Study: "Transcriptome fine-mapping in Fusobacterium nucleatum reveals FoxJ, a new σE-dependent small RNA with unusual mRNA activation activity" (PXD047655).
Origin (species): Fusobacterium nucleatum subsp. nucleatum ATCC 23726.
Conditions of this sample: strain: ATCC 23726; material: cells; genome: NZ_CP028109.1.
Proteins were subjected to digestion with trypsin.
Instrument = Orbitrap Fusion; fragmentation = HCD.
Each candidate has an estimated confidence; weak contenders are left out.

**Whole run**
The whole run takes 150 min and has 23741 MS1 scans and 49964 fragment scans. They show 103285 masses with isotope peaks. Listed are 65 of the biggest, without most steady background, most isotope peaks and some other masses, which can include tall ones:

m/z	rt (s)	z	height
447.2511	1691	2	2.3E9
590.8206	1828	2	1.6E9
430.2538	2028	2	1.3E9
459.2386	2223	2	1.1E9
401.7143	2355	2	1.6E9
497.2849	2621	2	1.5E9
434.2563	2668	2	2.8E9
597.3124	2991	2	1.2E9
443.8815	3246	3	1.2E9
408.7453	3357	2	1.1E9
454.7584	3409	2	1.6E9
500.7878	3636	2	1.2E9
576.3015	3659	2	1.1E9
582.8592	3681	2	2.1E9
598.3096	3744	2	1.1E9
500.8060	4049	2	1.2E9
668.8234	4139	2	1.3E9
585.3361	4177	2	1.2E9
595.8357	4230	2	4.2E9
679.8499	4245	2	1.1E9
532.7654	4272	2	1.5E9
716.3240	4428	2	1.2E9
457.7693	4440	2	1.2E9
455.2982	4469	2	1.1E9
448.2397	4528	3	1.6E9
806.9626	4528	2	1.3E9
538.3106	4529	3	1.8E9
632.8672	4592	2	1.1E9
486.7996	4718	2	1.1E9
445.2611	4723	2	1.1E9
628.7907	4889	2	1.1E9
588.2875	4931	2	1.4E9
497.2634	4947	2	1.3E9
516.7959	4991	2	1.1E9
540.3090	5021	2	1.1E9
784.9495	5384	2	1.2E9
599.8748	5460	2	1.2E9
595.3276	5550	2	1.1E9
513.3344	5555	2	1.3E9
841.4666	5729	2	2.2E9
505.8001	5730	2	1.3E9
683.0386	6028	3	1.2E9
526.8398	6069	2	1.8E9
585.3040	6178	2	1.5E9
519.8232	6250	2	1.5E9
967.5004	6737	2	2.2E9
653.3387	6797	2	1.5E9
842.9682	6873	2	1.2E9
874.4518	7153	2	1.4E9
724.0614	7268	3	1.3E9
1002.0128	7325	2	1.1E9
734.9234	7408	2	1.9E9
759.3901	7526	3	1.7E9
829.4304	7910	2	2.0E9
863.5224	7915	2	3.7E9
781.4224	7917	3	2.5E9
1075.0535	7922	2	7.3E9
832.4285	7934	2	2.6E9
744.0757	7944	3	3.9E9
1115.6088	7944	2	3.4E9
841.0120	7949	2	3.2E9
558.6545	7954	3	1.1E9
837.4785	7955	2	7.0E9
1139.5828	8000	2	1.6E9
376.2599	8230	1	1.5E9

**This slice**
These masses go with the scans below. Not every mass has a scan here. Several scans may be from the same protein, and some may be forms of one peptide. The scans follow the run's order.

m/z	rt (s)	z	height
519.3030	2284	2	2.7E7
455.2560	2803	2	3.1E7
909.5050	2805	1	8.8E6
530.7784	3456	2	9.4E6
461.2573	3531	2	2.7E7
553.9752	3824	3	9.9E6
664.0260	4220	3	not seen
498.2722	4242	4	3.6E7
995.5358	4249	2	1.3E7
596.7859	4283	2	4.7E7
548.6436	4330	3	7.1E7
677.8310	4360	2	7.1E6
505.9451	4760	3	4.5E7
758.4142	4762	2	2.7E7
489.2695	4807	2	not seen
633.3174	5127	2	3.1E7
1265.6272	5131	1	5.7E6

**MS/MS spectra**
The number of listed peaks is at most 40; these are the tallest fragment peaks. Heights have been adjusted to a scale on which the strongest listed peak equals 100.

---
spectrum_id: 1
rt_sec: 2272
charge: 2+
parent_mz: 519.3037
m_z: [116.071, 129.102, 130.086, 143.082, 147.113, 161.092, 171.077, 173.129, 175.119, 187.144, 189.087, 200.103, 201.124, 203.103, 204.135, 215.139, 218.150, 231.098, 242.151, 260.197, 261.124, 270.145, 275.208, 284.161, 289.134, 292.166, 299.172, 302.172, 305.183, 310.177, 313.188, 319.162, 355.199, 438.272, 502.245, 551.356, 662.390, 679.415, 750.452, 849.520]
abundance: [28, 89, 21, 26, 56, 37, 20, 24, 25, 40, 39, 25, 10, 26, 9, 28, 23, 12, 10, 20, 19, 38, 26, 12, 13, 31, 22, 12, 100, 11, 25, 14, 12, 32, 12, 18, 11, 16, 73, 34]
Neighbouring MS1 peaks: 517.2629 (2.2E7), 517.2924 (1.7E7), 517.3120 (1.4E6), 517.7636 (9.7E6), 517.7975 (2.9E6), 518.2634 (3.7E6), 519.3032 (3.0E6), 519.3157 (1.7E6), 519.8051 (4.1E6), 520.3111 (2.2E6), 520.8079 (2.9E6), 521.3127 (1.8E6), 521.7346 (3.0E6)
Labelled peaks: y1 +K 147.113; y2 +K 275.208; y3 +Y 438.272; y4 +I 551.356; y5 +Q 679.415; y6 +A 750.452; y7 +V 849.520; b2 +ST 189.087; y1-H2O 129.102; y1-NH3 130.086; y5-NH3 662.390; b2-H2O 171.077; b3-H2O 270.145; a2 161.092; int(VAQ) 299.172; int(AQI) 313.188
Proposed sequence: STVAQIYKK, probability 99%
Protein: ATP synthase subunit alpha (atpA, Q8RGE0)

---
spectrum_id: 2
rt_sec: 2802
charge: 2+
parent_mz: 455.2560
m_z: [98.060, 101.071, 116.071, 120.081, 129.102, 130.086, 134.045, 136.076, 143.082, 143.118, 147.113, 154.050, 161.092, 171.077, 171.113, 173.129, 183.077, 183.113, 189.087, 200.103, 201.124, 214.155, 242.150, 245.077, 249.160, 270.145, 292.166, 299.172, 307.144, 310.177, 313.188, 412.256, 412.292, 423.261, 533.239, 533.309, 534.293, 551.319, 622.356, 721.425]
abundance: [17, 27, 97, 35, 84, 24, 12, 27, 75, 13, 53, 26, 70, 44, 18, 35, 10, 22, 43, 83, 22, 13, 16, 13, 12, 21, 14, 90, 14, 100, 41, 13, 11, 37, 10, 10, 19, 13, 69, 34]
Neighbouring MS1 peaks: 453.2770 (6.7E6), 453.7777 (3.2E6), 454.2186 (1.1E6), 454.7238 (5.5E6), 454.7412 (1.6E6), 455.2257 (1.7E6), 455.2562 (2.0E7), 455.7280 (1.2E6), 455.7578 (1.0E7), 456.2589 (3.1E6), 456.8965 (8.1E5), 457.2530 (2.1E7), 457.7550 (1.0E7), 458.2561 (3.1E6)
Compared with scan 1, the neutral mass is about 128.10 Da lighter. Recurring here: scan 1's b2 and y1. Moved by the same mass: scan 1's y3 to 310.177 (y2 here), y4 to 423.261 (y3 here), y5 to 551.319 (y4 here), y6 to 622.356 (y5 here), y7 to 721.425 (y6 here).
Labelled peaks: y1 +K 147.113; y2 +Y 310.177; y3 +I 423.261; y4 +Q 551.319; y5 +A 622.356; y6 +V 721.425; b2 +ST 189.087; y1-H2O 129.102; y1-NH3 130.086; y2-H2O 292.166; y4-H2O 533.309; y4-NH3 534.293; b2-H2O 171.077; b3-H2O 270.145; a2 161.092; int(VA-CO) 143.118; int(VA) 171.113; int(TV-CO) 173.129; int(TV-H2O) 183.113; int(AQ) 200.103; int(TV) 201.124; int(QI-CO) 214.155; int(QI) 242.150; int(VAQ) 299.172; int(AQI) 313.188; int(VAQI) 412.256; Q immonium 101.071; Y immonium 136.076
Proposed sequence: STVAQIYK, probability 99%
Protein: ATP synthase subunit alpha (atpA, Q8RGE0)

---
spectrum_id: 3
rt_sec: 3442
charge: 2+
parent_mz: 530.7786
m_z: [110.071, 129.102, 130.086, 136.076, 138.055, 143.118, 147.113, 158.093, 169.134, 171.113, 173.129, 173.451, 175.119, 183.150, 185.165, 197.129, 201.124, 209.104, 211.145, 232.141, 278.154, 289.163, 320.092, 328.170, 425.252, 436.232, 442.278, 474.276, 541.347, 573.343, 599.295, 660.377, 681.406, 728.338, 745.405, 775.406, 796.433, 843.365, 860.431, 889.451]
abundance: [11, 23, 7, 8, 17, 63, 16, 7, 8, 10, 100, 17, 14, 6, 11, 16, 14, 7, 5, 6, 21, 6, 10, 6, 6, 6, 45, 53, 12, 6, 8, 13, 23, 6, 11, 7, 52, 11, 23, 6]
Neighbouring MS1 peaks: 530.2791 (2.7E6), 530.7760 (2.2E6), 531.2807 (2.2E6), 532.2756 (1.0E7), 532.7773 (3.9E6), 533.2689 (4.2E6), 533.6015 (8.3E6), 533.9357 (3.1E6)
Labelled peaks: y1 +R 175.119; y2 +G 232.141; y4 +PI 442.278; y5 +V 541.347; y7 +GM(ox) 745.405; y8 +D 860.431; b2 +SI 201.124; y1-NH3 158.093; y4-NH3 425.252; y7-CH4SO 681.406; y8-CH4SO 796.433; a2 173.129; int(DGM(ox)) 320.092
Proposed sequence: SIDGM(ox)VPIGR, probability 99%
Protein: ATP synthase subunit alpha (atpA, Q8RGE0)
Likely co-fragmented peptide: GINDSVPVMK [z=2] - y1 147.113; b2 171.113; y2 278.154; y4 474.276; y5 573.343; y6 660.377; y7 775.406; y8 889.451

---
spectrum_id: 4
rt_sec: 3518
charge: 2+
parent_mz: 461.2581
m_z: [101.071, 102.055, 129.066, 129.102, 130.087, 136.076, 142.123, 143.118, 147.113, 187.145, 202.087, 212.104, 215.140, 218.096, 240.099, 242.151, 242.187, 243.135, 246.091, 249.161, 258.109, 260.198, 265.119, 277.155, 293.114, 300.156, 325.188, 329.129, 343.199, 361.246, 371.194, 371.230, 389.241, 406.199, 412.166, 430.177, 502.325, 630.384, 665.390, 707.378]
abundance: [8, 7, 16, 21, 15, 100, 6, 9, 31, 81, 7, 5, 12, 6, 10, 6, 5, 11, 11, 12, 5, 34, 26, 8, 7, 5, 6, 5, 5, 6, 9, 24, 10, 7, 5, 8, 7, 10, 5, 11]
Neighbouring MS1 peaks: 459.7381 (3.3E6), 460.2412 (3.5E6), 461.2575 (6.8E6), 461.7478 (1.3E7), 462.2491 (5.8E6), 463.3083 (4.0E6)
Labelled peaks: y1 +K 147.113; y2 +L 260.198; y3 +T 361.246; y6 +NMT 707.378; b2 +TI 215.140; y1-H2O 129.102; y1-NH3 130.087; y2-H2O 242.187; a2 187.145
Proposed sequence: TINMTTLK, probability 50% / TLNMTTLK, probability 50%
I/L variants: identical fragment masses.
Protein: AAA-ATPase-like domain-containing protein (HMPREF0397_0320, D5RAT5)

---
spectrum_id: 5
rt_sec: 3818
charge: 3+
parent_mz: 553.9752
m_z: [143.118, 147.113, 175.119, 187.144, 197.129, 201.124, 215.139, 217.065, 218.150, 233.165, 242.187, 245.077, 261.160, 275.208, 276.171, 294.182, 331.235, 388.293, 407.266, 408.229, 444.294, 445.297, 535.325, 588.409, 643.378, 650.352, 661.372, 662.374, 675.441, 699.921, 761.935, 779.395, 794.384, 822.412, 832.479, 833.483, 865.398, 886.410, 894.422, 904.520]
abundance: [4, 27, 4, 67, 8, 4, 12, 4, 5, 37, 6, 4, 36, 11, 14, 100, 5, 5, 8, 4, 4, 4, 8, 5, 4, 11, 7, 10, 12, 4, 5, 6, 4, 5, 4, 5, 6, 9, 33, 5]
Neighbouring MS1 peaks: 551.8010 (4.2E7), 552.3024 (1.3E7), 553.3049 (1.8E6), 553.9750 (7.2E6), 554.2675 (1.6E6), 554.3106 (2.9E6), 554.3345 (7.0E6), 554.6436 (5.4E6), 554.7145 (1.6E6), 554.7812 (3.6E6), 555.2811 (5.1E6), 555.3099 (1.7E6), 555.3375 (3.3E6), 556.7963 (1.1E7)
Labelled peaks: y1 +K 147.113; y2 +K 275.208; y3 +I 388.293; y5 +SI 588.409; y6 +S 675.441; y11²⁺ 643.378; y12²⁺ +I 699.921; b7 886.410; b7-CH4SO 822.412
Proposed sequence: M(ox)NIRPEEVSSIIKK, probability 99%
Protein: ATP synthase subunit alpha (atpA, Q8RGE0)

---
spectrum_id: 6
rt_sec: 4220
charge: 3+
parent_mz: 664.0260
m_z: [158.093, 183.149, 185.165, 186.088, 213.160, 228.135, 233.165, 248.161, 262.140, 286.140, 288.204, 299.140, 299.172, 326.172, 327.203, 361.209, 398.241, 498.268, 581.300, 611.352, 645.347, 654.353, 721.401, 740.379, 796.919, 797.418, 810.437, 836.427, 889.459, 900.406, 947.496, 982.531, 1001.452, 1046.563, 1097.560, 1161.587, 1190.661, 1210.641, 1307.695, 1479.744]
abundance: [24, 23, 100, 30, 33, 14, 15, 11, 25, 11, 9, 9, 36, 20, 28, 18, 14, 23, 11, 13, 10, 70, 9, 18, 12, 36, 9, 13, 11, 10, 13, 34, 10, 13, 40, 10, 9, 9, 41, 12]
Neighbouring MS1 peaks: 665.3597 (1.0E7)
Labelled peaks: y2 +DK 262.140; y3 +V 361.209; y4 +H 498.268; y5 +I 611.352; y7 +GE 797.418; y9 +GK 982.531; y10 +D 1097.560; y11 +I 1210.641; y12 +P 1307.695; y12²⁺ 654.353; y14 +GD 1479.744; y15²⁺ +L 796.919; y17²⁺ +NA 889.459; b2 +VI 213.160; b3 +N 327.203; b4 +A 398.241; y12-H2O²⁺ 645.347; a2 185.165; int(NA-CO) 158.093; int(NA) 186.088; int(IN) 228.135; int(LGD) 286.140; int(INA) 299.172; int(DPI) 326.172
Proposed sequence: VINALGDPIDGKGEIHVDK, probability 99%
Protein: ATP synthase subunit alpha (atpA, Q8RGE0)

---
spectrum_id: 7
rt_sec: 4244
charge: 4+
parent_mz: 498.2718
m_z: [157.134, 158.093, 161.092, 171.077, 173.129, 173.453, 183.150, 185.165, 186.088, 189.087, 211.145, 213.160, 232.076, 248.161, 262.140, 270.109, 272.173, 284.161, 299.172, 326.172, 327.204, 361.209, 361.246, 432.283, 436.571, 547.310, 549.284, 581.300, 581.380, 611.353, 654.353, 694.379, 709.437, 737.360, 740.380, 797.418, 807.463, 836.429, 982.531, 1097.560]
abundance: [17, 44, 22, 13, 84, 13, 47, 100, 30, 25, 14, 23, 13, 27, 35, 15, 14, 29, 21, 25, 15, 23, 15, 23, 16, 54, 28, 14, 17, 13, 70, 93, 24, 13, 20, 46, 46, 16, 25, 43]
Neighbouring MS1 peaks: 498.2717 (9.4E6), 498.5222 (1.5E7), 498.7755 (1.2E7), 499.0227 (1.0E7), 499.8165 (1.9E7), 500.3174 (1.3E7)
Same neutral mass as scan 6, in a different charge state and at about the same time. Recurring here: that scan's b3, y2, y3, y5, y7, y9, y10 and y12²⁺.
Labelled peaks: y2 +DK 262.140; y3 +V 361.209; y5 +IH 611.353; y7 +GE 797.418; y9 +GK 982.531; y10 +D 1097.560; y10²⁺ 549.284; y12²⁺ +PI 654.353; y12³⁺ 436.571; b2 +VI 213.160; b3 +N 327.204; a2 185.165; int(GDP) 270.109; int(INA) 299.172; int(DPI) 326.172
Proposed sequence: VINALGDPIDGKGEIHVDK, probability 99%
Protein: ATP synthase subunit alpha (atpA, Q8RGE0)

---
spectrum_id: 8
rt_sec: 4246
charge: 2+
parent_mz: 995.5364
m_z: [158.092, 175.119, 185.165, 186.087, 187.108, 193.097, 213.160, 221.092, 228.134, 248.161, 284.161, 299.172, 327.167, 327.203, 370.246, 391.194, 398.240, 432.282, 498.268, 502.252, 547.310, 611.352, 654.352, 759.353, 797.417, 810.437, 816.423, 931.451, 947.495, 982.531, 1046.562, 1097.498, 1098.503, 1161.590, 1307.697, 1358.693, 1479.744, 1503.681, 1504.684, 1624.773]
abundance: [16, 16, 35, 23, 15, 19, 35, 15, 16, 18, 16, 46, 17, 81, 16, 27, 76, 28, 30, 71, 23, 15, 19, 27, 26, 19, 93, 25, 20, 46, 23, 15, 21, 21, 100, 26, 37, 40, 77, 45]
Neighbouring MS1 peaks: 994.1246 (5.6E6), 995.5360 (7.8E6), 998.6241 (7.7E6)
The same neutral mass as scan 7, in a different charge state and at about the same time. The peaks in common include scan 7's b2, b3, y5, y7, y9 and y12²⁺.
Labelled peaks: y4 498.268; y5 +I 611.352; y7 +GE 797.417; y9 +GK 982.531; y12 +PID 1307.697; y12²⁺ 654.352; y14 +GD 1479.744; b2 +VI 213.160; b3 +N 327.203; b4 +A 398.240; a2 185.165; a4 370.246; int(INA) 299.172
Proposed sequence: VINALGDPIDGKGEIHVDK, probability 99%
Protein: ATP synthase subunit alpha (atpA, Q8RGE0)

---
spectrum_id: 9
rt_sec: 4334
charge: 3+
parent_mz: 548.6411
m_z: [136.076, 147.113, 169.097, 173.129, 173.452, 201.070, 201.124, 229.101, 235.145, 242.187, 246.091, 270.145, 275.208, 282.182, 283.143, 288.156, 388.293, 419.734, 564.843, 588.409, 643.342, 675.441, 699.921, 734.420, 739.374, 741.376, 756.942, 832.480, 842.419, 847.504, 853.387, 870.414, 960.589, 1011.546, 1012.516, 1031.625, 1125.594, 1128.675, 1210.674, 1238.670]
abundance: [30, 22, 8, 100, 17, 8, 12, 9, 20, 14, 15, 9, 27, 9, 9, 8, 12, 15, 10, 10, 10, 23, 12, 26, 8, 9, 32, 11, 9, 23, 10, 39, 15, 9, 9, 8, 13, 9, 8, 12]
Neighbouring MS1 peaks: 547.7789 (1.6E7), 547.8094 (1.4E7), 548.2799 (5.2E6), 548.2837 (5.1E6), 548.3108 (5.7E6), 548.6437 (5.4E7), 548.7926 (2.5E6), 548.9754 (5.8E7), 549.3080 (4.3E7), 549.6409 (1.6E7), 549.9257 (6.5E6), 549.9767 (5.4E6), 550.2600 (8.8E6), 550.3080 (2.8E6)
Relative to scan 5, this peptide measures about 16.00 Da lighter. The peaks in common include scan 5's y1, y2, y3, y5, y6 and y12²⁺. Shifted by that mass: scan 5's b7 to 870.414.
Labelled peaks: y1 +K 147.113; y2 +K 275.208; y3 +I 388.293; y5 +SI 588.409; y6 +S 675.441; y12²⁺ 699.921; y13²⁺ +N 756.942; b2 +MN 246.091; b6 741.376; b7 +E 870.414; b7-NH3 853.387; a7 842.419
Proposed sequence: MNIRPEEVSSIIKK, probability 99%
Protein: ATP synthase subunit alpha (atpA, Q8RGE0)
Likely co-fragmented peptide: SISDNPALLGKPTGFK [z=3] - b2 201.124; b3 288.156; y7 734.420; y8 847.504; y9 960.589; y10 1031.625; y11 1128.675

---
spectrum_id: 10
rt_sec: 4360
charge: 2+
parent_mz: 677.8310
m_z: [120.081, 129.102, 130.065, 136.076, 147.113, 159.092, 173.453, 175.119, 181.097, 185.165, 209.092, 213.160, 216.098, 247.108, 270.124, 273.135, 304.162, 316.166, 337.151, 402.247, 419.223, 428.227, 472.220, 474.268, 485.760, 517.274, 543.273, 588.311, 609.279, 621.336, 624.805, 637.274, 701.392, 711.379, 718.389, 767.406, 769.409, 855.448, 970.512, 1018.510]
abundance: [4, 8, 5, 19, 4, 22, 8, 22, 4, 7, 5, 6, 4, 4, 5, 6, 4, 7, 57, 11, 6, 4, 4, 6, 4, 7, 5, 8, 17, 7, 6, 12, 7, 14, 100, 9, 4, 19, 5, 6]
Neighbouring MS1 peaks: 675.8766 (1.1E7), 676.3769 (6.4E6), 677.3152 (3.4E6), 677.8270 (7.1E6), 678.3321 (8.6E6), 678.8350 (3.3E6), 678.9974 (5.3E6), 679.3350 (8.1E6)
Labelled peaks: y1 +R 175.119; y2 +E 304.162; y4 +AV 474.268; y5 +F 621.336; y6 +P 718.389; y7 +H 855.448; y7²⁺ 428.227; y8 +Y 1018.510; b2 +(pyro)-QP 209.092; b3 +Q 337.151; b5 +YH 637.274; y7-H2O²⁺ 419.223; a2 181.097; a5 609.279; int(PFA) 316.166; F immonium 120.081; Y immonium 136.076
Proposed sequence: (pyro)-QPQYHPFAVER, probability 99%
Protein: ATP synthase subunit alpha (atpA, Q8RGE0)

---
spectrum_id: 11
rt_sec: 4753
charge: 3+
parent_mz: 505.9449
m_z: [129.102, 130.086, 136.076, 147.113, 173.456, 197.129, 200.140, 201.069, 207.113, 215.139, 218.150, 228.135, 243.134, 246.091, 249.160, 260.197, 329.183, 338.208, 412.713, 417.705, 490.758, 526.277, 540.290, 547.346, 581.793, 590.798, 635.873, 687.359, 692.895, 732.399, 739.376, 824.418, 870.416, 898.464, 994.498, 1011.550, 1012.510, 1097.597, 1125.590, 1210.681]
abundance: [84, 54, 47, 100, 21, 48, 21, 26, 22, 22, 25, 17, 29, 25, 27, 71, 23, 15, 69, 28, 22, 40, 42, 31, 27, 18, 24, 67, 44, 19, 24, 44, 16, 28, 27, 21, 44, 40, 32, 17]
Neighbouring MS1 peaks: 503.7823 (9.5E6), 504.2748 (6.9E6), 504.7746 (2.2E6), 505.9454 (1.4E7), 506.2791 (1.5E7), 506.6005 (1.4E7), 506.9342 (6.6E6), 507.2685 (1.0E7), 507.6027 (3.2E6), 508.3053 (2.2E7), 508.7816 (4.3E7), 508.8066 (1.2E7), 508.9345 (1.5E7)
Compared with scan 9, the neutral mass is about 128.09 Da lighter. The peaks in common include that scan's b2, b7 and y1. Moved by the same mass, divided by the ion's charge: scan 9's y3 to 260.197 (y2 here), y6 to 547.346 (y5 here), y12²⁺ to 635.873 (y11²⁺ here), y13²⁺ to 692.895 (y12²⁺ here).
Labelled peaks: y1 +K 147.113; y2 +I 260.197; y5 +SSI 547.346; y11²⁺ 635.873; y12²⁺ +N 692.895; b2 +MN 246.091; b7 870.416; y1-H2O 129.102; y1-NH3 130.086
Proposed sequence: MNIRPEEVSSIIK, probability 99%
Protein: ATP synthase subunit alpha (atpA, Q8RGE0)

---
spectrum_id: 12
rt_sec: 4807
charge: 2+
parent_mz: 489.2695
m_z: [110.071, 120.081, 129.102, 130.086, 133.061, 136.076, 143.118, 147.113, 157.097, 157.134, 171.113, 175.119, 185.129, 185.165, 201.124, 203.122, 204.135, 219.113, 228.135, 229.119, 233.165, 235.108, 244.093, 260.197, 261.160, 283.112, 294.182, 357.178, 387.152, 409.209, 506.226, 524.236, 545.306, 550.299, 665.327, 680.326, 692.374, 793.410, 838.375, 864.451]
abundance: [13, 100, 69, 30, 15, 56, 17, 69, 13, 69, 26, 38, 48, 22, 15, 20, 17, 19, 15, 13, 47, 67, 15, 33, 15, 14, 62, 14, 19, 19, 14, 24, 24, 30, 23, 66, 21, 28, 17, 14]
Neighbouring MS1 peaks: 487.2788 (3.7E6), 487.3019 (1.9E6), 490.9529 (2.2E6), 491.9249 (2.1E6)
Labelled peaks: y1 +K 147.113; y2 +F 294.182; y3 +D 409.209; y4 +D 524.236; y6 +GV 680.326; y7 +I 793.410; y8 +A 864.451; b2 +LA 185.129; y1-H2O 129.102; y1-NH3 130.086; y4-H2O 506.226; a2 157.134; int(IG-CO) 143.118; int(GV) 157.097; int(IG) 171.113; int(GVDD) 387.152; F immonium 120.081
Proposed sequence: LAIGVDDFK, probability 99%
Protein: AAA-ATPase-like domain-containing protein (HMPREF0397_0320, D5RAT5)

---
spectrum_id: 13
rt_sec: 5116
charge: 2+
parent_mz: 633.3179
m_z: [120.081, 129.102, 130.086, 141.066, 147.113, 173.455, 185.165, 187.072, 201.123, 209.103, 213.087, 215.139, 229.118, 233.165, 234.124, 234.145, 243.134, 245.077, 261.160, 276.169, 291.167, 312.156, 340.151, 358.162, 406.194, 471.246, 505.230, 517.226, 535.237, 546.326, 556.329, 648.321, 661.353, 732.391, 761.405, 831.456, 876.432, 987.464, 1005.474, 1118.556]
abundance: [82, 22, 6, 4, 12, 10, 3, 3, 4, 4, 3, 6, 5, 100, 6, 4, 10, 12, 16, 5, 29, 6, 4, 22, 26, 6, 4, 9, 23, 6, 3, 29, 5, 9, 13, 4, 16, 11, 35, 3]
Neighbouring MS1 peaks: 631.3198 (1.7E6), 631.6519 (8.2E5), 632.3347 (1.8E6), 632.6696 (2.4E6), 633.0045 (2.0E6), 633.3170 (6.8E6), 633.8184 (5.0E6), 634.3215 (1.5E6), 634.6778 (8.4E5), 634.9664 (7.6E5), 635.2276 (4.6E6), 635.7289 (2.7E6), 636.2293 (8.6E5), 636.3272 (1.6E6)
Labelled peaks: y1 +K 147.113; y2 +S 234.145; y3 +G 291.167; y4 +D 406.194; y5 +E 535.237; y6 +L 648.321; y7 +I 761.405; y8 +D 876.432; y9 +E 1005.474; y10 +I 1118.556; b2 +FI 261.160; b4 +ED 505.230; y1-H2O 129.102; y1-NH3 130.086; y5-H2O 517.226; y9-H2O 987.464; a2 233.165; int(DI-CO) 201.123; int(IE-CO) 215.139; int(DI) 229.118; int(IE) 243.134; int(ED) 245.077; int(IED-H2O) 340.151; int(IED) 358.162; int(IEDI) 471.246; F immonium 120.081
Proposed sequence: FIEDILEDGSK, probability 99%
Protein: AAA-ATPase-like domain-containing protein (HMPREF0397_0320, D5RAT5)

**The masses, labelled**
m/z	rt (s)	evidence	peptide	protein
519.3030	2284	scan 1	STVAQIYKK	atpA
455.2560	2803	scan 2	STVAQIYK	atpA
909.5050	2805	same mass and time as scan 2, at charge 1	STVAQIYK	atpA
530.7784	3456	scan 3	SIDGM(ox)VPIGR	atpA
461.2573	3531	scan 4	TINMTTLK (I or L uncertain)	AAA-ATPase-like domain-containing protein (D5RAT5)
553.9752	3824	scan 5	M(ox)NIRPEEVSSIIKK	atpA
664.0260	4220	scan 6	VINALGDPIDGKGEIHVDK	atpA
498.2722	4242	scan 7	VINALGDPIDGKGEIHVDK	atpA
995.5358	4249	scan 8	VINALGDPIDGKGEIHVDK	atpA
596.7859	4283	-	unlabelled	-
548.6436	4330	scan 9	MNIRPEEVSSIIKK	atpA
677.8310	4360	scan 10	(pyro)-QPQYHPFAVER	atpA
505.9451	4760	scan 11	MNIRPEEVSSIIK	atpA
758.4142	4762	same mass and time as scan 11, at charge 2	MNIRPEEVSSIIK	atpA
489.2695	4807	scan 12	LAIGVDDFK	AAA-ATPase-like domain-containing protein (D5RAT5)
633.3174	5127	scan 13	FIEDILEDGSK	AAA-ATPase-like domain-containing protein (D5RAT5)
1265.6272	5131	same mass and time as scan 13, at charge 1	FIEDILEDGSK	AAA-ATPase-like domain-containing protein (D5RAT5)

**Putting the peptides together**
- Scans 1, 2, 3, 5, 6, 7, 8, 9, 10 and 11: 7 peptides of ATP synthase subunit alpha (atpA, Q8RGE0). These scans cover residues 1-14, 107-125, 152-161, 203-211 and 422-432 of its 500 residues.
- Scans 4, 12 and 13: 3 peptides of AAA-ATPase-like domain-containing protein (HMPREF0397_0320, D5RAT5). These scans cover residues 4-12, 27-37 and 50-57 of its 540 residues.